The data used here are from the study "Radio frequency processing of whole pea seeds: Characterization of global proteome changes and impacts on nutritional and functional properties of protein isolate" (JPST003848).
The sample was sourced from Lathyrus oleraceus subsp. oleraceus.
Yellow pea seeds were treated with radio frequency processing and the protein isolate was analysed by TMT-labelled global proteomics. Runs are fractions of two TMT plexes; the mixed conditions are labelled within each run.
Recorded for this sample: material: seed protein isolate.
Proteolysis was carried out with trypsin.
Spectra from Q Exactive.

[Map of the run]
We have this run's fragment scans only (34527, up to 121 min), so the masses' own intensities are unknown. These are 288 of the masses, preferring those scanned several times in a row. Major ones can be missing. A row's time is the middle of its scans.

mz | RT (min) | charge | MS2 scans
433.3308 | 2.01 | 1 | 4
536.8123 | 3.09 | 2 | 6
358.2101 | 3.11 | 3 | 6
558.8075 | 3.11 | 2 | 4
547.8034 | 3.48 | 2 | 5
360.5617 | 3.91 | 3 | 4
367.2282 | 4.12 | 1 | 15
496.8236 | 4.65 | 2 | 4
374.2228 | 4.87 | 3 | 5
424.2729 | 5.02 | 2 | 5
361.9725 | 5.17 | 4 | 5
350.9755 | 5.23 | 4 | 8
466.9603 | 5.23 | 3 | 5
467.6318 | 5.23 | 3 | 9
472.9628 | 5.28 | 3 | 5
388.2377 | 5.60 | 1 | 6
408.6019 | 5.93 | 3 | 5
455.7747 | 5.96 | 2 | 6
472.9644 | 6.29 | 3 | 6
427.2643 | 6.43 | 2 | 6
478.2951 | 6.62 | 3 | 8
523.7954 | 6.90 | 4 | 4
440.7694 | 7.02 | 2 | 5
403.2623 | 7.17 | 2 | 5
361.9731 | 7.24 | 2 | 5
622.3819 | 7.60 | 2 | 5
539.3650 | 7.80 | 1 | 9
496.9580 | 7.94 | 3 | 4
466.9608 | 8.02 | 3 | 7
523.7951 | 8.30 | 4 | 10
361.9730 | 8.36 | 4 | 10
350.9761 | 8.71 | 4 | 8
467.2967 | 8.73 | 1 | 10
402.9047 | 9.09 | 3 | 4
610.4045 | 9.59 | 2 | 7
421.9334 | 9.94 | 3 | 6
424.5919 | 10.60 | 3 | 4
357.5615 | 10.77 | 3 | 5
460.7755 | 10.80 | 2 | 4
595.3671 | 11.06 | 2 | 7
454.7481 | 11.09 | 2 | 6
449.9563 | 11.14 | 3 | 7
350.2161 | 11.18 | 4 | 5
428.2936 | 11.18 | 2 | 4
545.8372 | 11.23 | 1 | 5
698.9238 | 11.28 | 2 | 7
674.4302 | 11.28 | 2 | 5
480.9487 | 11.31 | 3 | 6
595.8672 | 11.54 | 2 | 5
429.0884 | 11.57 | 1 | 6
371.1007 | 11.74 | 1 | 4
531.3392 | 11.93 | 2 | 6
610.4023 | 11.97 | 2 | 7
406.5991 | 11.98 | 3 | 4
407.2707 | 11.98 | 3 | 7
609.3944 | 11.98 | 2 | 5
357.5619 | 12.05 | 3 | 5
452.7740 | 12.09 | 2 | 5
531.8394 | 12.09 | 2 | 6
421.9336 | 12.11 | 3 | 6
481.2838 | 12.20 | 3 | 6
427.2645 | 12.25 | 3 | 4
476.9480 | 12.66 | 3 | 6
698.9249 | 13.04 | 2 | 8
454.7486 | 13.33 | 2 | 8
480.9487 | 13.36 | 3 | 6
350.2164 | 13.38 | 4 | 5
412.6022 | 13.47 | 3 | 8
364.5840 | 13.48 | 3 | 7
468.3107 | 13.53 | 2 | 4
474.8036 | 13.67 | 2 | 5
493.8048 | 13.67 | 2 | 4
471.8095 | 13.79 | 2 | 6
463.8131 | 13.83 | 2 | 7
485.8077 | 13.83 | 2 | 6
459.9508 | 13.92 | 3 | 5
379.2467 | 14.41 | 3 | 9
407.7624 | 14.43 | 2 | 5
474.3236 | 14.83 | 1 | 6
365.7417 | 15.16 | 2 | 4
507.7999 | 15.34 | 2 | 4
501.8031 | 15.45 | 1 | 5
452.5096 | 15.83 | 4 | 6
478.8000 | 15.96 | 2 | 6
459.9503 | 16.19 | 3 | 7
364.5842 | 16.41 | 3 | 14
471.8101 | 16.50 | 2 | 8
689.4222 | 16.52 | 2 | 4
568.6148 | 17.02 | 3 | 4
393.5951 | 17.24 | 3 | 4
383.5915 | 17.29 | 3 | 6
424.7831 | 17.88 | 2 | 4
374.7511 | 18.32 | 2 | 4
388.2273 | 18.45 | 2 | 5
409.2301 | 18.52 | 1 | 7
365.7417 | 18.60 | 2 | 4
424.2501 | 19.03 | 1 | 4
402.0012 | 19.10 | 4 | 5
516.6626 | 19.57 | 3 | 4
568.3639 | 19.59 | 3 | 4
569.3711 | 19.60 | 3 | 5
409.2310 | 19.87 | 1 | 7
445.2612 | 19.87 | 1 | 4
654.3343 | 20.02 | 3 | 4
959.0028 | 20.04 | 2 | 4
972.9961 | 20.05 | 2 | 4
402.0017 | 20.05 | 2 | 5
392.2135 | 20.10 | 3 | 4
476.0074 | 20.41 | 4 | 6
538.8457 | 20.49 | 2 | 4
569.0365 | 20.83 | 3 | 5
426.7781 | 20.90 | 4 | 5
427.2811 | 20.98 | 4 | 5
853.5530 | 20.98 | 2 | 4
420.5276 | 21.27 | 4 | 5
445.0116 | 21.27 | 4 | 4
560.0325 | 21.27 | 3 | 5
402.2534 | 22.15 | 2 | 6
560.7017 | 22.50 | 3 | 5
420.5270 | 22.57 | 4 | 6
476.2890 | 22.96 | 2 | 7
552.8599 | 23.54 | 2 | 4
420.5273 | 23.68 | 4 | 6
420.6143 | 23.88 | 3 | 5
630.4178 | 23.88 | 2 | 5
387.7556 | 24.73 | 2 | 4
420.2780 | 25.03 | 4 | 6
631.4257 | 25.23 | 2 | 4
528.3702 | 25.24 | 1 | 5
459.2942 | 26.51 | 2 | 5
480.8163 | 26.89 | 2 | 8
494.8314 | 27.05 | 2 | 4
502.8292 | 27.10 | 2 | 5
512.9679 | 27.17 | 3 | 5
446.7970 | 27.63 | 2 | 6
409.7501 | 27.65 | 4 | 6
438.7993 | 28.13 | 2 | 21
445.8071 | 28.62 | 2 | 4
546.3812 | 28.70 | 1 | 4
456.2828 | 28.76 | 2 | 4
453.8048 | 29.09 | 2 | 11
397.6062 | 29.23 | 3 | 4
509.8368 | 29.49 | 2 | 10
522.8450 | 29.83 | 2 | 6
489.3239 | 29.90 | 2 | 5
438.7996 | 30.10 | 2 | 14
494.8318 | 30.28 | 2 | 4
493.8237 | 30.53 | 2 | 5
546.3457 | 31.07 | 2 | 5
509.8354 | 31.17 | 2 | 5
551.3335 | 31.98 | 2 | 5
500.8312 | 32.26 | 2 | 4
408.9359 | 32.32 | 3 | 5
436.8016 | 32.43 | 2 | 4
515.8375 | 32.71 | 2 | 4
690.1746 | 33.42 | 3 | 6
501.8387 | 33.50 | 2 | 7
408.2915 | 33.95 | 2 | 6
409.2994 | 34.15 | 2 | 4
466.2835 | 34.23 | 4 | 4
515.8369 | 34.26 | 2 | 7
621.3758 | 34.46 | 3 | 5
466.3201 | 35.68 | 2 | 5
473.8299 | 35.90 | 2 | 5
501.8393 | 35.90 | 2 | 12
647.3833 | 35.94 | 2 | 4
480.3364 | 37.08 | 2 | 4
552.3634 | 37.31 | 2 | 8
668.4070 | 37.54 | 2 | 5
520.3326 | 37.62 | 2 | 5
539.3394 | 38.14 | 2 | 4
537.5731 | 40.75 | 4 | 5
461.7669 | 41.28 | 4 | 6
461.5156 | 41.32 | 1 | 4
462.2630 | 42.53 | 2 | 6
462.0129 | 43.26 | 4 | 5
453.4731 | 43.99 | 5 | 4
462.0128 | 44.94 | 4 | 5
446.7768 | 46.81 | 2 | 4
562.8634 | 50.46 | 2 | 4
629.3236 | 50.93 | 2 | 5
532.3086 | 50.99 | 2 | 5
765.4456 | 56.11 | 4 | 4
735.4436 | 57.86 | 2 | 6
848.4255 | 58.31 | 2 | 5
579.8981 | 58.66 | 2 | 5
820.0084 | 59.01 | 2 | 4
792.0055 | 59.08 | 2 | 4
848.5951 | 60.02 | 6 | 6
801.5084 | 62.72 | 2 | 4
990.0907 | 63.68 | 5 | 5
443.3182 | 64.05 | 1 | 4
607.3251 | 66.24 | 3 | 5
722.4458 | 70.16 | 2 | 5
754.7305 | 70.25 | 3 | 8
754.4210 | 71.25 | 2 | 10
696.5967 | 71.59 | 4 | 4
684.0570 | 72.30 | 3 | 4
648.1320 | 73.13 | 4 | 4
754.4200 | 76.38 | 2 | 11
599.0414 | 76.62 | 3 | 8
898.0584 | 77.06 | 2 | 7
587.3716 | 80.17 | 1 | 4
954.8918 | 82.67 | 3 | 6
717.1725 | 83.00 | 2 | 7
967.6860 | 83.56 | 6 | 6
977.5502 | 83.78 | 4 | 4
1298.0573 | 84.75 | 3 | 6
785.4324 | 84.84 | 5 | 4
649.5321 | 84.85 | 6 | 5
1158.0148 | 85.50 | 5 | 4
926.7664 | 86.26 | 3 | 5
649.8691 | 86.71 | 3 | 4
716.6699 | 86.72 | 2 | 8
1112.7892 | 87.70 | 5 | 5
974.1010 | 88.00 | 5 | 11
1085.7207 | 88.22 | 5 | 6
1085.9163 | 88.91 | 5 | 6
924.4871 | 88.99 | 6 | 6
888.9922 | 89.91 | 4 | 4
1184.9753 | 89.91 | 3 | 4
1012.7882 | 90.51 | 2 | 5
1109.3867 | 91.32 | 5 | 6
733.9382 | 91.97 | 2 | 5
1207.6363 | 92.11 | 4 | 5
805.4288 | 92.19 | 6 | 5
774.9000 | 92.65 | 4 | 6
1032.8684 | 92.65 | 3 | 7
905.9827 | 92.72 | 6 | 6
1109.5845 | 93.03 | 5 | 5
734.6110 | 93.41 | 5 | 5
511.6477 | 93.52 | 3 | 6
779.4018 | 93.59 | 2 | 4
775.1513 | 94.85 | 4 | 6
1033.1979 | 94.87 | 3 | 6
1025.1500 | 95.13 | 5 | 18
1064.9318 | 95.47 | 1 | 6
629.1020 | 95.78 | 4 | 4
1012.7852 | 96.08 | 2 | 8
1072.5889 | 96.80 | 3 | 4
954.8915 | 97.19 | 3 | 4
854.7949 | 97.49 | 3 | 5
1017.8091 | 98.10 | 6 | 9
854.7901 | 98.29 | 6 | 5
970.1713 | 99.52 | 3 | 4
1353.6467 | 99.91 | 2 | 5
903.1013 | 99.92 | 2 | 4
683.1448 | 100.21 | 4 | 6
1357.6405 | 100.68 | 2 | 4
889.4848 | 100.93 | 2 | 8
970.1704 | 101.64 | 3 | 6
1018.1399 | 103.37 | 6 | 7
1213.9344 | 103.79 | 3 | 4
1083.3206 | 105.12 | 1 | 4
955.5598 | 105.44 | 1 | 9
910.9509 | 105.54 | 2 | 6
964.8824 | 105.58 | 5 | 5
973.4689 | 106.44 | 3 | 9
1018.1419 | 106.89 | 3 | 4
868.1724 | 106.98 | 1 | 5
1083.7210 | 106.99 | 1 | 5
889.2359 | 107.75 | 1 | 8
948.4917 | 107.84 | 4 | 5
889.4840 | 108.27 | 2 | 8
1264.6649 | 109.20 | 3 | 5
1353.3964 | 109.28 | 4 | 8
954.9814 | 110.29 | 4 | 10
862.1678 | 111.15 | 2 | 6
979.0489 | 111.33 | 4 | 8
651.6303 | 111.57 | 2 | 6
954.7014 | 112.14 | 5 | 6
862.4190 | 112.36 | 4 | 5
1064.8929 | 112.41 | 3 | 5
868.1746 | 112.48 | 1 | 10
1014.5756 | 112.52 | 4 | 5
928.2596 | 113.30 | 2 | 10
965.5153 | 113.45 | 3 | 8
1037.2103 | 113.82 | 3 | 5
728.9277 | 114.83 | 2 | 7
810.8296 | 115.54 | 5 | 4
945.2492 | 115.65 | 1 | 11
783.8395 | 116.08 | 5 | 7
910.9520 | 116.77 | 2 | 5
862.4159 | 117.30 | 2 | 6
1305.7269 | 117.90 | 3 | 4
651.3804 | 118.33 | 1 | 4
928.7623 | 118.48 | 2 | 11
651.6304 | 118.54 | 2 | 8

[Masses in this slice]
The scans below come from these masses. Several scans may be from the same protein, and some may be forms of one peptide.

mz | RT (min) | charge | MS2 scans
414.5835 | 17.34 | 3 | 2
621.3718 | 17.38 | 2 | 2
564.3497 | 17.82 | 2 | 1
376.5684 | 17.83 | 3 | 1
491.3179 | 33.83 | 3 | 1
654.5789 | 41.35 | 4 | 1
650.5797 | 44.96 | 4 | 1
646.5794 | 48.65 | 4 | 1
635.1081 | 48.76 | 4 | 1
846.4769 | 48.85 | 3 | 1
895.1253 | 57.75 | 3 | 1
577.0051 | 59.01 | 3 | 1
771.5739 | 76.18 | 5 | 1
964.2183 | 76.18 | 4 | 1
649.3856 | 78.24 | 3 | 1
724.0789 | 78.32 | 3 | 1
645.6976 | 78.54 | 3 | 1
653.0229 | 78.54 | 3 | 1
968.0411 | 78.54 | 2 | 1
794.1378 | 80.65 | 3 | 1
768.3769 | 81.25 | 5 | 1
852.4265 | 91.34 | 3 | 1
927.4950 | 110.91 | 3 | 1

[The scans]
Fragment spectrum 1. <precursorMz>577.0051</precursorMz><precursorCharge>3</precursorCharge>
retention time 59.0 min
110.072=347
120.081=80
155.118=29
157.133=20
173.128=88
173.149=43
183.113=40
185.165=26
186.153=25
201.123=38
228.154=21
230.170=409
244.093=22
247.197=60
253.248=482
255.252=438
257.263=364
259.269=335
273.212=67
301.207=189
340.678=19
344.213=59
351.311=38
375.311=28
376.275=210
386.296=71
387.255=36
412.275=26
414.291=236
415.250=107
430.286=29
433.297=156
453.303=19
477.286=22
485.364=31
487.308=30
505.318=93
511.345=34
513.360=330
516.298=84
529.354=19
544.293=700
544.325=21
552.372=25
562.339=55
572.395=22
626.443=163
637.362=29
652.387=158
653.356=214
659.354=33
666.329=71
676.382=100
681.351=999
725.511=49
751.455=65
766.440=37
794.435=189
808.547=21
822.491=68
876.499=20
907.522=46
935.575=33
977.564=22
Plausible peptides: {"(+229.16)-NAEHLLAVFEK(+229.16)": "99%"}
From: Spermatogenesis-associated protein 20-like TRX domain-containing protein (KIW84_031038, A0A9D4XUR5)
Fragment ions: imm H 110.072, imm F 120.081, cleaved tag 230.170, b(1) 344.213, y(1) 376.275, a(2) 387.255, b(2) 415.250, y(2)-18 487.308, y(2) 505.318, a(3) 516.298, b(3) 544.293, y(3) 652.387, a(4) 653.356, b(4) 681.351, y(4) 751.455, a(5) 766.440, b(5) 794.435, y(5) 822.491, b(6) 907.522, y(6) 935.575

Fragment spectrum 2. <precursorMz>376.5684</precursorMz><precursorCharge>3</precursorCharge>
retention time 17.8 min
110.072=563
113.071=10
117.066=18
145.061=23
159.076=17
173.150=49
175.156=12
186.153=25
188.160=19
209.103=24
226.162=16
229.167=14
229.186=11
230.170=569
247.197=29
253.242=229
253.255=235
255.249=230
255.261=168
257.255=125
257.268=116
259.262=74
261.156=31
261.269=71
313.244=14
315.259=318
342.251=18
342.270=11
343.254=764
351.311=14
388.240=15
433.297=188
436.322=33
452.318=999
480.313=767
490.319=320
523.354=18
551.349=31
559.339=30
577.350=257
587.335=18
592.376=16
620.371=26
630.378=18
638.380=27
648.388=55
Plausible peptides: {"(+229.16)-LHASGGK(+229.16)": "98%"}
From: Formate dehydrogenase, mitochondrial (KIW84_011478, A0A9D5BF11)
Fragment ions: imm H 110.072, internal-SG-28 117.066, internal-SG 145.061, internal-AS 159.076, internal-HA 209.103, cleaved tag 230.170, a(1) 315.259, b(1) 343.254, y(2) 433.297, a(2) 452.318, b(2) 480.313, y(3) 490.319, a(3) 523.354, b(3) 551.349, y(4)-18 559.339, y(4) 577.350, b(4)-18 620.371, y(5)-18 630.378, b(4) 638.380, y(5) 648.388

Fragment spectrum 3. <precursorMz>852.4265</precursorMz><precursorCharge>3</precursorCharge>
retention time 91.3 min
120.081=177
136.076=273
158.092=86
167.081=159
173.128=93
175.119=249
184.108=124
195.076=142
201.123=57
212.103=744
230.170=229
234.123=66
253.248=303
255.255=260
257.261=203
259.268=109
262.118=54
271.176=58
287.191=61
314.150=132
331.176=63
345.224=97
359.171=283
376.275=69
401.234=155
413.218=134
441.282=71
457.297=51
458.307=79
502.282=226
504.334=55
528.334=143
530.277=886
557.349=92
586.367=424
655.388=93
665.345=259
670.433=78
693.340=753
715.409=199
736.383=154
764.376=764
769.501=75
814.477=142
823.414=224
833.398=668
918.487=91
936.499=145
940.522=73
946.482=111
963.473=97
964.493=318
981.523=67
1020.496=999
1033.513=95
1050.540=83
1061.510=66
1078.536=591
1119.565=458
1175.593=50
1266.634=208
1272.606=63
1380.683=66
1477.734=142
Plausible peptides: {"[+229.1629]-GNEYASLNPNFVGC[+45.9877]VEGALGIR": "90%"}
From: Formate dehydrogenase, mitochondrial (KIW84_011478, A0A9D5BF11)
Fragment ions: imm F 120.081, imm Y 136.076, y(1)-17 158.092, internal-SL-28 173.128, y(1) 175.119, internal-NP-28 184.108, internal-SL 201.123, internal-NP 212.103, cleaved tag 230.170, internal-NF-28 234.123, internal-NF 262.118, y(2)-17 271.176, b(1) 287.191, y(3) 345.224, internal-PNF 359.171, b(2) 401.234, y(4)-17 441.282, y(4) 458.307, a(3) 502.282, b(3) 530.277, y(6) 586.367, a(4) 665.345, b(4) 693.340, y(7) 715.409, a(5) 736.383, b(5) 764.376, y(8) 814.477, b(6)-18 833.398, a(7) 936.499, b(7)-18 946.482, y(9) 963.473, b(7) 964.493, y(10) 1020.496, a(8) 1050.540, b(8)-17 1061.510, b(8) 1078.536, y(11) 1119.565, b(9) 1175.593, y(12) 1266.634, b(10)-17 1272.606, y(13) 1380.683, y(14) 1477.734

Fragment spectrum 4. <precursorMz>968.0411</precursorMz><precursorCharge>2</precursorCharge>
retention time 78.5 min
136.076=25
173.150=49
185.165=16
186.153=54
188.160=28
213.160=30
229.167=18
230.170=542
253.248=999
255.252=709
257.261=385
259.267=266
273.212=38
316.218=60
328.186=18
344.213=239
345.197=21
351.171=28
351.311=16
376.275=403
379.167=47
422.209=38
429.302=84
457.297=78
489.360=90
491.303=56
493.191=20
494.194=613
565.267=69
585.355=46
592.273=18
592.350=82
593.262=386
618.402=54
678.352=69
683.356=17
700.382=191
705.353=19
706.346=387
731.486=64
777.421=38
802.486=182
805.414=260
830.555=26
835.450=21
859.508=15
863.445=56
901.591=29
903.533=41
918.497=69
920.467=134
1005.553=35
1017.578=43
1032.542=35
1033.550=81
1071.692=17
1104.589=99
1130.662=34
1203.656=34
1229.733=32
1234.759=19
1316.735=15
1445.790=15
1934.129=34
Plausible peptides: {"[+229.1629]-C[+45.9877]DVIVINTPLTDK[+229.1629]": "90%"}
From: Formate dehydrogenase, mitochondrial (KIW84_011478, A0A9D5BF11)
Fragment ions: cleaved tag 230.170, internal-DVI 328.186, a(1) 351.171, y(1) 376.275, b(1) 379.167, y(2) 491.303, b(2) 494.194, a(3) 565.267, y(3) 592.350, b(3) 593.262, a(4) 678.352, b(4) 706.346, a(5) 777.421, y(5) 802.486, b(5) 805.414, y(6) 903.533, b(6) 918.497, y(7) 1017.578, b(7) 1032.542, y(8) 1130.662, y(9) 1229.733
Apparently also in the isolation window: (+229.16)-NIENYGLAVLEIK(+229.16)/2 at m/z 967.57, with b(2) 457.297, y(2) 489.360, y(3) 618.402, b(4) 700.382, y(4) 731.486, y(5) 830.555, b(5) 863.445, y(6) 901.591, b(6) 920.467, b(7) 1033.550, y(8) 1071.692, b(8) 1104.589, b(9) 1203.656, y(9) 1234.759, b(10) 1316.735, b(11) 1445.790

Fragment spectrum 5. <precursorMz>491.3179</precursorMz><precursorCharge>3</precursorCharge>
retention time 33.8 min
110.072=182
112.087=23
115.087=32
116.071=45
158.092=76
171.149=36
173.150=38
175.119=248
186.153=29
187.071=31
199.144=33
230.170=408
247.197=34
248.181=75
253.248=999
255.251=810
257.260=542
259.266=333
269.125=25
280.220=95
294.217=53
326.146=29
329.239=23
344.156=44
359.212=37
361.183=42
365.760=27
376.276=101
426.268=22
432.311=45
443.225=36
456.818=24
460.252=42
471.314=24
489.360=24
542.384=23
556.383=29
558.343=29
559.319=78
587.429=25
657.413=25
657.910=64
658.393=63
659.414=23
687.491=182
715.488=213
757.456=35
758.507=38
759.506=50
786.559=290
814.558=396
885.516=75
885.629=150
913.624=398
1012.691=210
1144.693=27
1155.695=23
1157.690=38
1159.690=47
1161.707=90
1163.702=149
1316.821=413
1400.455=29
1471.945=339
Plausible peptides: {"(+229.16)-K(+229.16)QVVVVGER": "99%"}
From: Spermatogenesis-associated protein 20-like TRX domain-containing protein (KIW84_031038, A0A9D4XUR5)
Fragment ions: imm R-17 112.087, y(1)-17 158.092, y(1) 175.119, cleaved tag 230.170, b(1)^2 294.217, y(3)-17 344.156, y(3) 361.183, internal-QVVV 426.268, y(4)-17 443.225, y(4) 460.252, b(6)^2 556.383, y(5) 559.319, b(1) 587.429, y(6) 658.393, a(2) 687.491, b(2) 715.488, y(7) 757.456, a(3) 786.559, b(3) 814.558, y(8) 885.516, a(4) 885.629, b(4) 913.624, b(5) 1012.691, precursor 1471.945

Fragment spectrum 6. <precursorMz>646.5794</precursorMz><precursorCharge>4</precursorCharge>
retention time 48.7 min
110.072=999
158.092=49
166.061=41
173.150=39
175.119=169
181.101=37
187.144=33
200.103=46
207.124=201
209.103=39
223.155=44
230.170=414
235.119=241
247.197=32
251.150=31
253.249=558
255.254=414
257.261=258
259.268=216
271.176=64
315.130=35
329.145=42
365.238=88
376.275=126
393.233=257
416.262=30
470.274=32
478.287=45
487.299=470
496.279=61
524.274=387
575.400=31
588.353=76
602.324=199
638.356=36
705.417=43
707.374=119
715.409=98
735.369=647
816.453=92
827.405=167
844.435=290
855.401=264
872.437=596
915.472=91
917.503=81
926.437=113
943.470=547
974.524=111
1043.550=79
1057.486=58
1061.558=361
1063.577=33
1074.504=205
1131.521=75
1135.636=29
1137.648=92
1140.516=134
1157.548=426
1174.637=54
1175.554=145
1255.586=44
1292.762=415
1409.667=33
Plausible peptides: {"(+229.16)-YMPNHAMTPHISGTTIDAQLR": "99%"}
From: Formate dehydrogenase, mitochondrial (KIW84_011478, A0A9D5BF11)
Fragment ions: imm H 110.072, y(1)-17 158.092, y(1) 175.119, internal-AQ 200.103, internal-PH-28 207.124, internal-HA 209.103, internal-HI-28 223.155, cleaved tag 230.170, internal-PH 235.119, internal-HI 251.150, y(2)-17 271.176, internal-DAQ 315.130, a(1) 365.238, b(1) 393.233, y(3) 416.262, y(4)-17 470.274, y(4) 487.299, a(2) 496.279, b(2) 524.274, y(5) 602.324, a(4) 707.374, y(6) 715.409, b(4) 735.369, y(7) 816.453, b(5)-17 855.401, a(6) 915.472, y(8) 917.503, b(6)-17 926.437, b(6) 943.470, y(9) 974.524, y(10)-18 1043.550, b(7)-17 1057.486, y(10) 1061.558, b(7) 1074.504, b(8)-18 1157.548, y(11) 1174.637, b(8) 1175.554, b(9)-17 1255.586, b(10) 1409.667

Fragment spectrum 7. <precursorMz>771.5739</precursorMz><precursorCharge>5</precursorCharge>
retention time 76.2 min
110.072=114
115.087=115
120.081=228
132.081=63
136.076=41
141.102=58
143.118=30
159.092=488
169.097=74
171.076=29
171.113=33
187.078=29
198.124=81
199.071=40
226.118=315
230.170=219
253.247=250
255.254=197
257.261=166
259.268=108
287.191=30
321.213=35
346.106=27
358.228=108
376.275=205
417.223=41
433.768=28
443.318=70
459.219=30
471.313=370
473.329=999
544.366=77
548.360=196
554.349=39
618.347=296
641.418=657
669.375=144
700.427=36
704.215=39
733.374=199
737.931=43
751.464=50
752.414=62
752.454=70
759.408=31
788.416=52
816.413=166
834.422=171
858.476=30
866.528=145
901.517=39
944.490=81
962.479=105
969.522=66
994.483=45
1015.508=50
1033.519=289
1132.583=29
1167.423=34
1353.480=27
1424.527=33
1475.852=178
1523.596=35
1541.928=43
Plausible peptides: {"[+229.1629]-GAIM[+15.9949]DTQAVADAC[+45.9877]SSGHIGGYSGDVWFPQPAPK[+229.1629]": "90%"}
From: Formate dehydrogenase, mitochondrial (KIW84_011478, A0A9D5BF11)
Fragment ions: imm H 110.072, imm F 120.081, imm Y 136.076, internal-PA-28 141.102, internal-AV-28 143.118, imm W 159.092, internal-PA 169.097, internal-AV 171.113, internal-PQ-28 198.124, internal-PQ 226.118, cleaved tag 230.170, b(1) 287.191, y(4)^2 321.213, b(2) 358.228, y(1) 376.275, y(6)^2 433.768, a(3) 443.318, b(3) 471.313, y(2) 473.329, y(3) 544.366, b(4)-64 554.349, b(4) 618.347, y(4) 641.418, b(5)-64 669.375, b(5) 733.374, y(5)-17 752.454, b(6)-18 816.413, b(6) 834.422, y(6) 866.528, b(7) 962.479, b(8)-64 969.522, b(8)-18 1015.508, b(8) 1033.519, b(9) 1132.583

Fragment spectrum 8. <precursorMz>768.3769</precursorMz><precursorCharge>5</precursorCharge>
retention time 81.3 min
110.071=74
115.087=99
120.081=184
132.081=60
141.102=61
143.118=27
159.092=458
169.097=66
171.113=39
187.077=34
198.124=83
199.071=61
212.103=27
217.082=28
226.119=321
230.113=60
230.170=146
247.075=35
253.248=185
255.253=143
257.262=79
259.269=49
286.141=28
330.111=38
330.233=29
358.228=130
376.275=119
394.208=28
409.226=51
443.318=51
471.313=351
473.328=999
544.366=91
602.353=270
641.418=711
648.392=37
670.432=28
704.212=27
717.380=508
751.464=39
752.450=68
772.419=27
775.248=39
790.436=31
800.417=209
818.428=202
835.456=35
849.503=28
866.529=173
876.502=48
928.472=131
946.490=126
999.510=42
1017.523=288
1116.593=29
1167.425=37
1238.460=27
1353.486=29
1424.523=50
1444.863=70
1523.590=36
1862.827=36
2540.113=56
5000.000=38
Compared with scan 7, the neutral mass is about 15.99 Da lighter. Shared peaks include scan 7's b(2), b(3), y(1), y(2), y(3), y(4) and y(6). Shifted by that mass: that scan's b(4) to 602.353, b(5) to 717.380, b(6) to 818.428, b(7) to 946.490, b(8) to 1017.523.
Plausible peptides: {"[+229.1629]-GAIMDTQAVADAC[+45.9877]SSGHIGGYSGDVWFPQPAPK[+229.1629]": "90%"}
From: Formate dehydrogenase, mitochondrial (KIW84_011478, A0A9D5BF11)
Fragment ions: imm H 110.071, imm F 120.081, internal-PA-28 141.102, internal-AV-28 143.118, imm W 159.092, internal-PA 169.097, internal-AV 171.113, internal-PQ-28 198.124, internal-DT-18 199.071, internal-TQ-18 212.103, internal-DT 217.082, internal-PQ 226.119, internal-TQ 230.113, cleaved tag 230.170, internal-MD 247.075, internal-VAD 286.141, a(2) 330.233, b(2) 358.228, y(1) 376.275, internal-PQPA 394.208, a(3) 443.318, b(3) 471.313, y(2) 473.328, y(3) 544.366, b(4) 602.353, y(4) 641.418, b(5) 717.380, y(5)-17 752.450, a(6) 790.436, b(6)-18 800.417, b(6) 818.428, y(6)-17 849.503, y(6) 866.529, b(7)-18 928.472, b(7) 946.490, b(8)-18 999.510, b(8) 1017.523, b(9) 1116.593, b(24) 2540.113

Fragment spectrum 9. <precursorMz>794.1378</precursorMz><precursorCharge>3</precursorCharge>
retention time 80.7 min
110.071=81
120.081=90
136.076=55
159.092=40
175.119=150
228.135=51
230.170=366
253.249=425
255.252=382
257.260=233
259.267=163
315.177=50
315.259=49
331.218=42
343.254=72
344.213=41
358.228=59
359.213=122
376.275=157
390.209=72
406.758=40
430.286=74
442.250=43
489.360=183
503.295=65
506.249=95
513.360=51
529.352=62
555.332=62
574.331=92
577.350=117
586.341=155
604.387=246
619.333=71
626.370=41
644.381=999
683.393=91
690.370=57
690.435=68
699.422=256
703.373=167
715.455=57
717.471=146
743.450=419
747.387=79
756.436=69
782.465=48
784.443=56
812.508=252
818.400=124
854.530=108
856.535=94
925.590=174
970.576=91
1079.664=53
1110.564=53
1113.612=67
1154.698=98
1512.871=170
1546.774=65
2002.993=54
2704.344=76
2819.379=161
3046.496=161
Plausible peptides: {"(+229.16)-NLELLLTAGIGSDHIDLK(+229.16)": "99%"}
From: a variant or close relative of Formate dehydrogenase, mitochondrial (KIW84_011478, A0A9D5BF11)
Fragment ions: imm H 110.071, internal-GIG 228.135, cleaved tag 230.170, b(1) 344.213, y(1) 376.275, y(2) 489.360, b(3) 586.341, y(3) 604.387, b(4) 699.422, y(4) 717.471, b(5) 812.508, y(5) 854.530, b(6) 925.590, b(8)-18 1079.664, y(8) 1113.612, b(9) 1154.698

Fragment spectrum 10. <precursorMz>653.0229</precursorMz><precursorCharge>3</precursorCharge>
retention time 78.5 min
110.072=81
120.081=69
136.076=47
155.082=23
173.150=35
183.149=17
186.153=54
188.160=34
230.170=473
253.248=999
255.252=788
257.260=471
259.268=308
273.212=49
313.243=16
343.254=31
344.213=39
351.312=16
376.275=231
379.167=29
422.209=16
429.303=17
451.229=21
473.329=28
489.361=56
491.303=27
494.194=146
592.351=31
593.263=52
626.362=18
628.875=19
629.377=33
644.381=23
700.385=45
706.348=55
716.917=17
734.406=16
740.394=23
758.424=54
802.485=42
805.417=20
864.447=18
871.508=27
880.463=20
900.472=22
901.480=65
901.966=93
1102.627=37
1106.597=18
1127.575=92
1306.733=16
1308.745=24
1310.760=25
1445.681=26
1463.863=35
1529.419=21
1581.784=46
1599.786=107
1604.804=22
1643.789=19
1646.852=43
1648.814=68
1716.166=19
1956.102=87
Plausible peptides: none found

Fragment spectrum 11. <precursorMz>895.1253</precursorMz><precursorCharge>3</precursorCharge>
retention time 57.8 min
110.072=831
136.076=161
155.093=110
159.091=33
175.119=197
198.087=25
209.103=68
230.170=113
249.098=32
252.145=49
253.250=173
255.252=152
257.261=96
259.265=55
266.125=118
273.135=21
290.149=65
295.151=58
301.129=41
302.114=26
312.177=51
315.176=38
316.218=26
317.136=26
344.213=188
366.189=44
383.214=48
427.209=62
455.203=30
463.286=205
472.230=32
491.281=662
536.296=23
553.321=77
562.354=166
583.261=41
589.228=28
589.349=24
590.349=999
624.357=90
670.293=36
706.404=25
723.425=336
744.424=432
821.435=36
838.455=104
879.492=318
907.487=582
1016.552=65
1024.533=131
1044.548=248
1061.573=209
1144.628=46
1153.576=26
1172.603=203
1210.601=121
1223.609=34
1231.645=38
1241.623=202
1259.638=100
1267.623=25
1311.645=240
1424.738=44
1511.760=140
Plausible peptides: {"(+229.16)-NFVPGYHQSITGEWDVAGIAHR": "99%"}
From: Formate dehydrogenase, mitochondrial (KIW84_011478, A0A9D5BF11)
Fragment ions: imm H 110.072, imm Y 136.076, imm W 159.091, y(1) 175.119, internal-AH 209.103, cleaved tag 230.170, internal-HQ 266.125, internal-YH-28 273.135, y(2)-17 295.151, internal-YH 301.129, internal-WD 302.114, y(2) 312.177, a(1) 316.218, b(1) 344.213, y(3)-17 366.189, y(3) 383.214, internal-PGYH 455.203, a(2) 463.286, b(2) 491.281, y(5)-17 536.296, y(5) 553.321, a(3) 562.354, internal-PGYHQ 583.261, b(3) 590.349, y(6) 624.357, internal-PGYHQS 670.293, y(7)-17 706.404, y(7) 723.425, b(5) 744.424, y(8) 838.455, a(6) 879.492, b(6) 907.487, a(7) 1016.552, y(9) 1024.533, b(7) 1044.548, y(10) 1153.576, b(8) 1172.603, y(11) 1210.601, a(9) 1231.645, b(9)-18 1241.623, b(9) 1259.638, y(12) 1311.645, y(13) 1424.738, y(14) 1511.760

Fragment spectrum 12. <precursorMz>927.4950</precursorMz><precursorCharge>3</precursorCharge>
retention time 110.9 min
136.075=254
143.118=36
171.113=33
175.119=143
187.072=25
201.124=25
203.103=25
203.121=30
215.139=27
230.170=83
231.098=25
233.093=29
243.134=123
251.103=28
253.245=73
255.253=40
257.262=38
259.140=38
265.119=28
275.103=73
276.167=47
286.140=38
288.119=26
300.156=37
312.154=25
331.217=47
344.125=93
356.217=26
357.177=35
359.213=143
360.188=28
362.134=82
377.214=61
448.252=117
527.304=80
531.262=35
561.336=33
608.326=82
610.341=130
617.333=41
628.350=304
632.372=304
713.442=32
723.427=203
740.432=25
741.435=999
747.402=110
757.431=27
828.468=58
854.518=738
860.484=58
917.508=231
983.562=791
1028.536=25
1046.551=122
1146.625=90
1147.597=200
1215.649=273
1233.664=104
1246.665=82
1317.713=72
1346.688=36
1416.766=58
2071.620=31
Plausible peptides: {"(+229.16)-EPATLLEYSMVAVTEGIDAIATTR": "99%"}
From: 2-isopropylmalate synthase (KIW84_066511, A0A9D5ABN5)
Fragment ions: imm Y 136.075, internal-VA-28 143.118, internal-VA 171.113, y(1) 175.119, internal-EG 187.072, internal-VT 201.124, internal-TT 203.103, internal-TL 215.139, cleaved tag 230.170, internal-TE 231.098, internal-YS-18 233.093, internal-LE 243.134, internal-YS 251.103, y(2)-17 259.140, y(2) 276.167, internal-GID 286.140, internal-TEG 288.119, internal-EGI 300.156, a(1) 331.217, internal-LLE 356.217, internal-GIDA 357.177, b(1) 359.213, y(3)-17 360.188, y(3) 377.214, y(4) 448.252, b(3) 527.304, y(5) 561.336, b(4)-18 610.341, b(4) 628.350, y(6) 632.372, a(5) 713.442, b(5)-18 723.427, b(5) 741.435, y(7) 747.402, b(6) 854.518, y(8) 860.484, y(9) 917.508, b(7) 983.562, y(10)-18 1028.536, y(10) 1046.551, b(8) 1146.625, y(11) 1147.597, b(9)-18 1215.649, b(9) 1233.664, y(12) 1246.665, y(13) 1317.713, b(10)-18 1346.688, y(14) 1416.766

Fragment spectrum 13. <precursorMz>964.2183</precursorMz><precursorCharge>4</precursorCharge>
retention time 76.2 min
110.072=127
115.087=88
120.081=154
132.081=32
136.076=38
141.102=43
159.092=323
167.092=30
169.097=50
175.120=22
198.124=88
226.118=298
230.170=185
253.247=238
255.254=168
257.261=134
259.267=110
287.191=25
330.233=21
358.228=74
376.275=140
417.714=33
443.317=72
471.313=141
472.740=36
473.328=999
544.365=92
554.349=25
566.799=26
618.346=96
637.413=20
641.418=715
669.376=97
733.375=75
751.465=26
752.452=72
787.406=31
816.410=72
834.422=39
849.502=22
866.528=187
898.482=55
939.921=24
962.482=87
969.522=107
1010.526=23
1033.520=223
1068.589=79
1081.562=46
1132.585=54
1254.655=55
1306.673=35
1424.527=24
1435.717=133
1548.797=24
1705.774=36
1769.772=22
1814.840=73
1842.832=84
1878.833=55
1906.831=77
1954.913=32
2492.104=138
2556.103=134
Same neutral mass as scan 7, in a different charge state and at about the same time. Shared peaks include that scan's b(7), b(8), b(9), y(1), y(2), y(3), y(4) and y(6).
Plausible peptides: {"[+229.1629]-GAIM[+15.9949]DTQAVADAC[+45.9877]SSGHIGGYSGDVWFPQPAPK[+229.1629]": "90%"}
From: Formate dehydrogenase, mitochondrial (KIW84_011478, A0A9D5BF11)
Fragment ions: imm H 110.072, imm F 120.081, imm Y 136.076, internal-PA-28 141.102, imm W 159.092, internal-PA 169.097, internal-PQ-28 198.124, internal-PQ 226.118, cleaved tag 230.170, b(1) 287.191, a(2) 330.233, b(2) 358.228, y(1) 376.275, a(3) 443.317, b(3) 471.313, y(2) 473.328, y(3) 544.365, b(4)-64 554.349, b(4) 618.346, y(4) 641.418, b(5)-64 669.376, b(5) 733.375, y(5)-17 752.452, b(6)-18 816.410, b(6) 834.422, y(6)-17 849.502, y(6) 866.528, b(7)-64 898.482, b(7) 962.482, b(8)-64 969.522, b(8) 1033.520, b(9)-64 1068.589, b(9) 1132.585, b(11)-64 1254.655, b(16)-64 1705.774, b(16) 1769.772, b(17)-64 1842.832, a(17) 1878.833, b(17) 1906.831, b(24)-64 2492.104, b(24) 2556.103

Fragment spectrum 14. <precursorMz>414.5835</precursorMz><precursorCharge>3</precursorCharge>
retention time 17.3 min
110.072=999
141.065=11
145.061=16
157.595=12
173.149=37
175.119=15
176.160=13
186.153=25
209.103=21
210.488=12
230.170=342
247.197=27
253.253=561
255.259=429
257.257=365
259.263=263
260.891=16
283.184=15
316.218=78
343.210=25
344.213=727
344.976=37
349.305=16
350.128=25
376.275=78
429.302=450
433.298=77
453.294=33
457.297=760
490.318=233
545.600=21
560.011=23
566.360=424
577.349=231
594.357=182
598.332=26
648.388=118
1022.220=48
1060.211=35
Relative to scan 2, this peptide measures about 114.05 Da heavier. Shared peaks include that scan's y(2), y(3), y(4) and y(5). Shifted by that mass: that scan's b(1) to 457.297 (b(2) here), b(2) to 594.357 (b(3) here).
Plausible peptides: {"(+229.16)-NLHASGGK(+229.16)": "99%"}
From: Formate dehydrogenase, mitochondrial (KIW84_011478, A0A9D5BF11)
Fragment ions: imm H 110.072, internal-SG 145.061, internal-HA 209.103, cleaved tag 230.170, a(1) 316.218, b(1) 344.213, y(1) 376.275, a(2) 429.302, y(2) 433.298, b(2) 457.297, y(3) 490.318, a(3) 566.360, y(4) 577.349, b(3) 594.357, y(5) 648.388

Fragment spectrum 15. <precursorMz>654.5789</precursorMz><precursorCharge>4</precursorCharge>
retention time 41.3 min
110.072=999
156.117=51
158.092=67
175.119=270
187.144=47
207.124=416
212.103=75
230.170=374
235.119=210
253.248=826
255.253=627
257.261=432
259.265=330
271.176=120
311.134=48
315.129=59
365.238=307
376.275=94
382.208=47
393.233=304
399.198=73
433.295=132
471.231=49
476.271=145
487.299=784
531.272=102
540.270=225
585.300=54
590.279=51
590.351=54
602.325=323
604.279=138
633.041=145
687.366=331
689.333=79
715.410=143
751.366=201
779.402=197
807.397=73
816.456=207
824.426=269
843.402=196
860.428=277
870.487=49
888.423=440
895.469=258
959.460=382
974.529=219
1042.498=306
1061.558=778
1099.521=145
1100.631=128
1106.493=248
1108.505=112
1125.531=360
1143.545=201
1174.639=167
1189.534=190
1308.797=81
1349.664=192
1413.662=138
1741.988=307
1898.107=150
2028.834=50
Against scan 6, the neutral mass is about 32.00 Da heavier. Recurring here: scan 6's y(1), y(4), y(5), y(6), y(7), y(9), y(10) and y(11). Moved by the same mass: scan 6's b(7) to 1106.493.
Plausible peptides: {"(+229.16)-YM(+15.99)PNHAM(+15.99)TPHISGTTIDAQLR": "99%"}
From: Formate dehydrogenase, mitochondrial (KIW84_011478, A0A9D5BF11)
Fragment ions: imm H 110.072, y(1)-17 158.092, y(1) 175.119, internal-PH-28 207.124, internal-PN 212.103, cleaved tag 230.170, internal-PH 235.119, y(2)-17 271.176, internal-DAQ 315.129, a(1) 365.238, b(1) 393.233, b(6)-18^2 471.231, b(2)-64 476.271, y(4) 487.299, b(2) 540.270, y(5)-17 585.300, y(5) 602.325, b(8)^2 604.279, b(4)-64 687.366, y(6) 715.410, b(4) 751.366, y(7) 816.456, b(5)-64 824.426, a(5) 860.428, b(5) 888.423, b(6) 959.460, y(9) 974.529, b(7)-64 1042.498, y(10) 1061.558, b(7) 1106.493, b(8)-64 1143.545, y(11) 1174.639, b(8)-18 1189.534

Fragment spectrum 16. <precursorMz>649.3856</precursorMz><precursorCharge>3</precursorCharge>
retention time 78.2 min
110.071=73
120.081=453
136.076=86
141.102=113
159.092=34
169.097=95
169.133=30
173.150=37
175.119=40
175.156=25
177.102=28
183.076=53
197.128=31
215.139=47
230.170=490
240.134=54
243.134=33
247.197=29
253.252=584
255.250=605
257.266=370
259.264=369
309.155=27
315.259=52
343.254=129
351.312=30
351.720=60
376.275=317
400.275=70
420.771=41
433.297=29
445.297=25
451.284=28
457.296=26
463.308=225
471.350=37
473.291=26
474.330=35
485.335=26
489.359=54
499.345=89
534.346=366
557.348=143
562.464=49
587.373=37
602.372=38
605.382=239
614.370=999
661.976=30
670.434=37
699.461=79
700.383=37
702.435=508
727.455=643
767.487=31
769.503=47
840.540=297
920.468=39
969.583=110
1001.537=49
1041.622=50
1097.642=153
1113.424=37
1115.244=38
Plausible peptides: {"(+229.16)-LGVDIIEAGFPAASK(+229.16)": "99%"}
From: 2-isopropylmalate synthase (KIW84_066511, A0A9D5ABN5)
Fragment ions: imm F 120.081, internal-PA-28 141.102, internal-PA 169.097, internal-IE-28 215.139, cleaved tag 230.170, internal-PAA 240.134, internal-IE 243.134, a(1) 315.259, b(1) 343.254, y(5)^2 351.720, y(1) 376.275, b(2) 400.275, y(2)-18 445.297, y(2) 463.308, a(3) 471.350, b(3) 499.345, y(3) 534.346, y(4)-18 587.373, y(4) 605.382, b(4) 614.370, a(5) 699.461, y(5) 702.435, b(5) 727.455, b(6) 840.540, b(7) 969.583, b(9) 1097.642

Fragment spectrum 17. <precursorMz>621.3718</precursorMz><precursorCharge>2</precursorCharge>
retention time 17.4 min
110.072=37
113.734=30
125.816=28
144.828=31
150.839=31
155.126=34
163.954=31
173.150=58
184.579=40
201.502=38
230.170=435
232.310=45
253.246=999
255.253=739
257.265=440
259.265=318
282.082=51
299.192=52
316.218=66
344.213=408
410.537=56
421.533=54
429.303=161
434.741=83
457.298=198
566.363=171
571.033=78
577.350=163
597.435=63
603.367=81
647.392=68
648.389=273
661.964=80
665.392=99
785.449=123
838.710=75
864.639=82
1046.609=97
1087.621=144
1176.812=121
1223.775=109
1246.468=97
Same neutral mass as scan 14, in a different charge state and at about the same time. The peaks in common include scan 14's b(1), b(2), y(4) and y(5).
Plausible peptides: {"(+229.16)-NLHASGGK(+229.16)": "98%"}
From: Formate dehydrogenase, mitochondrial (KIW84_011478, A0A9D5BF11)
Fragment ions: imm H 110.072, cleaved tag 230.170, a(1) 316.218, b(1) 344.213, a(2) 429.303, b(2) 457.298, a(3) 566.363, y(4) 577.350, y(5) 648.389, b(4) 665.392, y(6) 785.449

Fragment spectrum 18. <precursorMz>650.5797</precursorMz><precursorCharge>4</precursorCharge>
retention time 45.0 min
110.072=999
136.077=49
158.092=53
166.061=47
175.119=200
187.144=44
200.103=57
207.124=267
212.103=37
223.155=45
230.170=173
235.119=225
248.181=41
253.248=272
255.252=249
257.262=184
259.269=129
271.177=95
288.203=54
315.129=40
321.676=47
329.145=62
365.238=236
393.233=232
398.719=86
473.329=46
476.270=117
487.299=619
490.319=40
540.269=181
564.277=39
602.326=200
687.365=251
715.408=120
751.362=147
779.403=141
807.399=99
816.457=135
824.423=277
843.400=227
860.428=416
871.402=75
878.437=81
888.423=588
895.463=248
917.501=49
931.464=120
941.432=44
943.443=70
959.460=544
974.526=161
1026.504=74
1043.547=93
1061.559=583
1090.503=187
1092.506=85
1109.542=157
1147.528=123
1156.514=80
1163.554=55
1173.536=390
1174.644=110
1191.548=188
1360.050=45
Relative to scan 15, the neutral mass is about 16.00 Da lighter. Shared peaks include scan 15's y(1), y(4), y(5), y(6), y(7), y(9), y(10) and y(11). Shifted by that mass: scan 15's b(7) to 1090.503.
Plausible peptides: {"(+229.16)-YM(+15.99)PNHAMTPHISGTTIDAQLR": "99%"}
From: Formate dehydrogenase, mitochondrial (KIW84_011478, A0A9D5BF11)
Fragment ions: imm H 110.072, imm Y 136.077, y(1)-17 158.092, y(1) 175.119, internal-AQ 200.103, internal-PH-28 207.124, internal-PN 212.103, cleaved tag 230.170, internal-PH 235.119, y(2)-17 271.177, y(2) 288.203, internal-DAQ 315.129, a(1) 365.238, b(1) 393.233, b(2)-64 476.270, y(4) 487.299, b(2) 540.269, y(5) 602.326, b(4)-64 687.365, y(6) 715.408, b(4) 751.362, y(7) 816.457, b(5)-64 824.423, a(5) 860.428, b(5)-17 871.402, b(5) 888.423, b(6)-64 895.463, y(8) 917.501, a(6) 931.464, b(6) 959.460, y(9) 974.526, b(7)-64 1026.504, y(10)-18 1043.547, y(10) 1061.559, b(7) 1090.503, a(8) 1163.554, b(8)-18 1173.536, y(11) 1174.644, b(8) 1191.548

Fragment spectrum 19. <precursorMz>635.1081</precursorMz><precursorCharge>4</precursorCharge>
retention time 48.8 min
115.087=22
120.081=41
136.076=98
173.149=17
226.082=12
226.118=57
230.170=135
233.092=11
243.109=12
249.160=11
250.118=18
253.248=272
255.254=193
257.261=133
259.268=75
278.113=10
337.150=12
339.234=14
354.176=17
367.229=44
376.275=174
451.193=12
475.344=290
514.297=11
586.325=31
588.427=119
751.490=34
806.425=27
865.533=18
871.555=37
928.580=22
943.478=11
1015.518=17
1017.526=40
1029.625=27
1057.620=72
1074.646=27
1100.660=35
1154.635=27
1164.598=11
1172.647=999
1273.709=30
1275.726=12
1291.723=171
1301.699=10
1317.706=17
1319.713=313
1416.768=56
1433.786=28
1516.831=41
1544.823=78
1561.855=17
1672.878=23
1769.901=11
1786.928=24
Plausible peptides: {"(+229.16)-HFK(+229.16)GEDFPQQNYIVK(+229.16)": "99%"}
From: Formate dehydrogenase, mitochondrial (KIW84_011478, A0A9D5BF11)
Fragment ions: imm F 120.081, imm Y 136.076, internal-PQ 226.118, cleaved tag 230.170, internal-QN 243.109, internal-NY-28 250.118, internal-NY 278.113, a(1) 339.234, internal-PQQ 354.176, b(1) 367.229, y(1) 376.275, y(2) 475.344, b(2) 514.297, y(3) 588.427, y(4) 751.490, y(5) 865.533, b(3) 871.555, b(4) 928.580, a(5) 1029.625, b(5) 1057.620, b(6)-18 1154.635, b(6) 1172.647, a(7) 1291.723, b(7)-18 1301.699, b(7) 1319.713, b(8) 1416.768, a(9) 1516.831, b(9) 1544.823, b(10) 1672.878, b(11)-17 1769.901, b(11) 1786.928

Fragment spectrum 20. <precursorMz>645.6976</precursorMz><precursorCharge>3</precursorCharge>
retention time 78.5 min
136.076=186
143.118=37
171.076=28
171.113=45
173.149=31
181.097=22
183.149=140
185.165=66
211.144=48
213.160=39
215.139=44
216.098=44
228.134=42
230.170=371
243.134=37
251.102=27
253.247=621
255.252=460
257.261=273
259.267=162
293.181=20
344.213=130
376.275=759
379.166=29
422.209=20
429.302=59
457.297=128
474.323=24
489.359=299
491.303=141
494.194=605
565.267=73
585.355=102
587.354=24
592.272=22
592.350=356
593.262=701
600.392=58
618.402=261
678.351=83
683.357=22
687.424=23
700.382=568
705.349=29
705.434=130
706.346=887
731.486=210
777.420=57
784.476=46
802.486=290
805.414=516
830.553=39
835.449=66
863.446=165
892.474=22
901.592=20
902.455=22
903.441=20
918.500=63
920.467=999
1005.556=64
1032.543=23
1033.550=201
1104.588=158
The same neutral mass as scan 4, at another charge and at about the same time. The peaks in common include scan 4's b(4), b(5), b(6), b(7), y(1), y(2), y(3) and y(5).
Plausible peptides: {"[+229.1629]-C[+45.9877]DVIVINTPLTDK[+229.1629]": "90%"}
From: Formate dehydrogenase, mitochondrial (KIW84_011478, A0A9D5BF11)
Fragment ions: internal-PL-28 183.149, internal-VI-28 185.165, internal-PL 211.144, internal-VI 213.160, internal-LT 215.139, internal-NT 216.098, internal-IN 228.134, cleaved tag 230.170, y(4)-18^2 344.213, y(1) 376.275, b(1) 379.166, y(2) 491.303, b(2) 494.194, a(3) 565.267, y(3) 592.350, b(3) 593.262, a(4) 678.351, y(4)-18 687.424, y(4) 705.434, b(4) 706.346, a(5) 777.420, y(5)-18 784.476, y(5) 802.486, b(5) 805.414, b(6) 918.500, b(7) 1032.543
Apparently also in the isolation window: (+229.16)-NIENYGLAVLEIK(+229.16)/3 at m/z 645.39, with b(2) 457.297, y(2) 489.359, y(3) 618.402, b(4) 700.382, y(4) 731.486, y(5) 830.553, b(5) 863.446, y(6) 901.592, b(6) 920.467, b(7) 1033.550, b(8) 1104.588

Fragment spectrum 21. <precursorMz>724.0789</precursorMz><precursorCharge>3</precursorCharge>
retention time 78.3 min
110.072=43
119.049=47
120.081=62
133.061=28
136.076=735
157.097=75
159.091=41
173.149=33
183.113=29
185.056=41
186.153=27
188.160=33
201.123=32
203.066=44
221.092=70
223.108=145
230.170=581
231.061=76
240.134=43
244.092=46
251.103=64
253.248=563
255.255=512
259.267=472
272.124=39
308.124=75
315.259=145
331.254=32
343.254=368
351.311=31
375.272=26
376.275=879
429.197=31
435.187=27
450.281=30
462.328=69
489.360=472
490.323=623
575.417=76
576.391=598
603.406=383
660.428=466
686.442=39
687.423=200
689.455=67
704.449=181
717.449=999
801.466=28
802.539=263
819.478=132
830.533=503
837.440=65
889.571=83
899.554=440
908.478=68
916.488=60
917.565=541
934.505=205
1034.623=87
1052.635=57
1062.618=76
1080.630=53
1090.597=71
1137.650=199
Plausible peptides: {"(+229.16)-LFIGGLSYGVDDQSLK(+229.16)": "99%"}
From: Glycine-rich RNA-binding protein (KIW84_052975, P93486)
Fragment ions: imm F 120.081, imm Y 136.076, internal-GV 157.097, internal-LS-18 183.113, internal-LS 201.123, internal-DD-28 203.066, internal-YG 221.092, internal-SY-28 223.108, cleaved tag 230.170, internal-DD 231.061, internal-DQ 244.092, internal-SY 251.103, internal-GVD 272.124, internal-SYG 308.124, a(1) 315.259, b(1) 343.254, y(1) 376.275, internal-YGVD 435.187, a(2) 462.328, y(2) 489.360, b(2) 490.323, a(3) 575.417, y(3) 576.391, b(3) 603.406, b(4) 660.428, y(4)-18 686.442, y(4)-17 687.423, a(5) 689.455, y(4) 704.449, b(5) 717.449, y(5)-18 801.466, a(6) 802.539, y(5) 819.478, b(6) 830.533, a(7) 889.571, b(7)-18 899.554, y(6)-18 916.488, b(7) 917.565, y(6) 934.505, a(8) 1052.635, b(8)-18 1062.618, b(8) 1080.630, y(8) 1090.597, b(9) 1137.650

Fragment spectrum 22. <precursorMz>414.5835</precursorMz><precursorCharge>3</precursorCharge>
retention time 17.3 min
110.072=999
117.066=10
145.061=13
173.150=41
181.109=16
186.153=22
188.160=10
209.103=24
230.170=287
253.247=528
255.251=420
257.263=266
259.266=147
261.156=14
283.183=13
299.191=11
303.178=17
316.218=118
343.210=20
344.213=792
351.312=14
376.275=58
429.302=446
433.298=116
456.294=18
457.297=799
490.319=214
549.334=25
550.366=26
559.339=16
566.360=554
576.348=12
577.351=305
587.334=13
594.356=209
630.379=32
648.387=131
The same precursor as scan 14 and at about the same time. Recurring here: scan 14's b(1), b(2), b(3), y(1), y(2), y(3), y(4) and y(5).
Plausible peptides: {"(+229.16)-NLHASGGK(+229.16)": "99%"}
From: Formate dehydrogenase, mitochondrial (KIW84_011478, A0A9D5BF11)
Fragment ions: imm H 110.072, internal-SG-28 117.066, internal-SG 145.061, internal-HA-28 181.109, internal-HA 209.103, cleaved tag 230.170, a(1) 316.218, b(1) 344.213, y(1) 376.275, a(2) 429.302, y(2) 433.298, b(2) 457.297, y(3) 490.319, y(4)-18 559.339, a(3) 566.360, b(3)-18 576.348, y(4) 577.351, b(3) 594.356, y(5)-18 630.379, y(5) 648.387

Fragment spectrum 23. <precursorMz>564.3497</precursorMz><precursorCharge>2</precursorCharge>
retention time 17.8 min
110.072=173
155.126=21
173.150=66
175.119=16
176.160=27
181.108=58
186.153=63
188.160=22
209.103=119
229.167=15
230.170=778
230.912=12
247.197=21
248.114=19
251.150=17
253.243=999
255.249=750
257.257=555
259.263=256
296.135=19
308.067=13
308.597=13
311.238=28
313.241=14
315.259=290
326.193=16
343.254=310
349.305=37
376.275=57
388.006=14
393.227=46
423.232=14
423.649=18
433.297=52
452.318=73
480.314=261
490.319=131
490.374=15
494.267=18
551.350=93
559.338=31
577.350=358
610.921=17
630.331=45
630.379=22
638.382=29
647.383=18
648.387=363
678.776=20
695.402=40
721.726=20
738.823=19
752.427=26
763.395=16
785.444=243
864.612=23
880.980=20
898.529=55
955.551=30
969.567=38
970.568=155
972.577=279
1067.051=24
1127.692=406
Same neutral mass as scan 2, in a different charge state and at about the same time. The peaks in common include scan 2's b(1), b(2), b(3), b(4), y(2), y(3), y(4) and y(5).
Plausible peptides: {"(+229.16)-LHASGGK(+229.16)": "99%"}
From: Formate dehydrogenase, mitochondrial (KIW84_011478, A0A9D5BF11)
Fragment ions: imm H 110.072, cleaved tag 230.170, internal-HAS 296.135, a(1) 315.259, b(1) 343.254, y(1) 376.275, y(6)^2 393.227, y(2) 433.297, a(2) 452.318, b(2) 480.314, y(3) 490.319, b(3) 551.350, y(4)-18 559.338, y(4) 577.350, y(5)-18 630.379, b(4) 638.382, y(5) 648.387, b(5) 695.402, b(6) 752.427, y(6) 785.444, precursor 1127.692

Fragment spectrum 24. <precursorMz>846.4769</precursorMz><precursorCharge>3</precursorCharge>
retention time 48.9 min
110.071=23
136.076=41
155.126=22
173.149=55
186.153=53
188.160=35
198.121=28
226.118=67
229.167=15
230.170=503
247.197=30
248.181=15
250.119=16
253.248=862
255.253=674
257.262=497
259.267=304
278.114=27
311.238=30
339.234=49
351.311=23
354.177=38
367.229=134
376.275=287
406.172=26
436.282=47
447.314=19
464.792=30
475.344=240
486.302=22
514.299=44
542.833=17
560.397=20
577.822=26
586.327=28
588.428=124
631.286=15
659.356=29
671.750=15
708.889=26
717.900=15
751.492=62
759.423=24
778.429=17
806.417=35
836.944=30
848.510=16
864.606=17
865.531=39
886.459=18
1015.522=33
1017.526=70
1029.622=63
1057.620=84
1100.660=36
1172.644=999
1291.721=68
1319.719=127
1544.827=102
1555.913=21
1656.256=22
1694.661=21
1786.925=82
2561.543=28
The same neutral mass as scan 19, in a different charge state and at about the same time. Recurring here: scan 19's b(7), b(9), b(11), y(1), y(2), y(3), y(4) and y(5).
Plausible peptides: {"(+229.16)-HFK(+229.16)GEDFPQQNYIVK(+229.16)": "99%"}
From: Formate dehydrogenase, mitochondrial (KIW84_011478, A0A9D5BF11)
Fragment ions: imm H 110.071, imm Y 136.076, internal-PQ 226.118, cleaved tag 230.170, internal-NY-28 250.119, internal-NY 278.114, a(1) 339.234, internal-PQQ 354.177, b(1) 367.229, y(1) 376.275, internal-QNY 406.172, b(3)^2 436.282, b(4)^2 464.792, y(2) 475.344, a(2) 486.302, b(2) 514.299, b(6)-18^2 577.822, y(3) 588.428, internal-PQQNY 631.286, internal-K(+229.16)GED 659.356, b(8)^2 708.889, y(4) 751.492, b(10)^2 836.944, y(5)-17 848.510, y(5) 865.531, a(5) 1029.622, b(5) 1057.620, b(6) 1172.644, a(7) 1291.721, b(7) 1319.719, b(9) 1544.827, b(11) 1786.925

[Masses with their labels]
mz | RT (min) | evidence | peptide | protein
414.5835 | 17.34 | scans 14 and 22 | (+229.16)-NLHASGGK(+229.16) | Formate dehydrogenase, mitochondrial (A0A9D5BF11)
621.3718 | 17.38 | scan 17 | (+229.16)-NLHASGGK(+229.16) | Formate dehydrogenase, mitochondrial (A0A9D5BF11)
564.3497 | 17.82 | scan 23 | (+229.16)-LHASGGK(+229.16) | Formate dehydrogenase, mitochondrial (A0A9D5BF11)
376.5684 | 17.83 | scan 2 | (+229.16)-LHASGGK(+229.16) | Formate dehydrogenase, mitochondrial (A0A9D5BF11)
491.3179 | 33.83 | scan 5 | (+229.16)-K(+229.16)QVVVVGER | Spermatogenesis-associated protein 20-like TRX domain-containing protein (A0A9D4XUR5)
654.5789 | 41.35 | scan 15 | (+229.16)-YM(+15.99)PNHAM(+15.99)TPHISGTTIDAQLR | Formate dehydrogenase, mitochondrial (A0A9D5BF11)
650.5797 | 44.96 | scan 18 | (+229.16)-YM(+15.99)PNHAMTPHISGTTIDAQLR | Formate dehydrogenase, mitochondrial (A0A9D5BF11)
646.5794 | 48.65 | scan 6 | (+229.16)-YMPNHAMTPHISGTTIDAQLR | Formate dehydrogenase, mitochondrial (A0A9D5BF11)
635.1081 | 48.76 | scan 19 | (+229.16)-HFK(+229.16)GEDFPQQNYIVK(+229.16) | Formate dehydrogenase, mitochondrial (A0A9D5BF11)
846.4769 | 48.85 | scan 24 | (+229.16)-HFK(+229.16)GEDFPQQNYIVK(+229.16) | Formate dehydrogenase, mitochondrial (A0A9D5BF11)
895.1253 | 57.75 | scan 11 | (+229.16)-NFVPGYHQSITGEWDVAGIAHR | Formate dehydrogenase, mitochondrial (A0A9D5BF11)
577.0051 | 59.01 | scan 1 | (+229.16)-NAEHLLAVFEK(+229.16) | Spermatogenesis-associated protein 20-like TRX domain-containing protein (A0A9D4XUR5)
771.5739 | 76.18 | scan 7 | [+229.1629]-GAIM[+15.9949]DTQAVADAC[+45.9877]SSGHIGGYSGDVWFPQPAPK[+229.1629] | Formate dehydrogenase, mitochondrial (A0A9D5BF11)
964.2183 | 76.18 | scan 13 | [+229.1629]-GAIM[+15.9949]DTQAVADAC[+45.9877]SSGHIGGYSGDVWFPQPAPK[+229.1629] | Formate dehydrogenase, mitochondrial (A0A9D5BF11)
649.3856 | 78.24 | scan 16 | (+229.16)-LGVDIIEAGFPAASK(+229.16) | 2-isopropylmalate synthase (A0A9D5ABN5)
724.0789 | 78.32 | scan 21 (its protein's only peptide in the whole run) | (+229.16)-LFIGGLSYGVDDQSLK(+229.16) | Glycine-rich RNA-binding protein (P93486) (rests on one peptide)
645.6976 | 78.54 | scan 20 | [+229.1629]-C[+45.9877]DVIVINTPLTDK[+229.1629] | Formate dehydrogenase, mitochondrial (A0A9D5BF11)
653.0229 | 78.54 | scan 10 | unassigned | -
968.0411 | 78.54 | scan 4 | [+229.1629]-C[+45.9877]DVIVINTPLTDK[+229.1629] | Formate dehydrogenase, mitochondrial (A0A9D5BF11)
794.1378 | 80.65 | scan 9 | (+229.16)-NLELLLTAGIGSDHIDLK(+229.16) | a variant or close relative of Formate dehydrogenase, mitochondrial (A0A9D5BF11)
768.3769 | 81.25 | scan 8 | [+229.1629]-GAIMDTQAVADAC[+45.9877]SSGHIGGYSGDVWFPQPAPK[+229.1629] | Formate dehydrogenase, mitochondrial (A0A9D5BF11)
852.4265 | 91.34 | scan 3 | [+229.1629]-GNEYASLNPNFVGC[+45.9877]VEGALGIR | Formate dehydrogenase, mitochondrial (A0A9D5BF11)
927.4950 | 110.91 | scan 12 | (+229.16)-EPATLLEYSMVAVTEGIDAIATTR | 2-isopropylmalate synthase (A0A9D5ABN5)

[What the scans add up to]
- Scans 1 and 5: 2 peptides of Spermatogenesis-associated protein 20-like TRX domain-containing protein (KIW84_031038, A0A9D4XUR5). These scans cover residues 663-673 and 698-706 of its 792 residues.
- Scans 2, 3, 4, 6, 7, 8, 9, 11, 13, 14, 15, 17, 18, 19, 20, 22, 23 and 24: 9 peptides of Formate dehydrogenase, mitochondrial (KIW84_011478, A0A9D5BF11) or of its close relatives.
- Scans 12 and 16: 2 peptides of 2-isopropylmalate synthase (KIW84_066511, A0A9D5ABN5). These scans cover residues 112-126 and 529-552 of its 620 residues.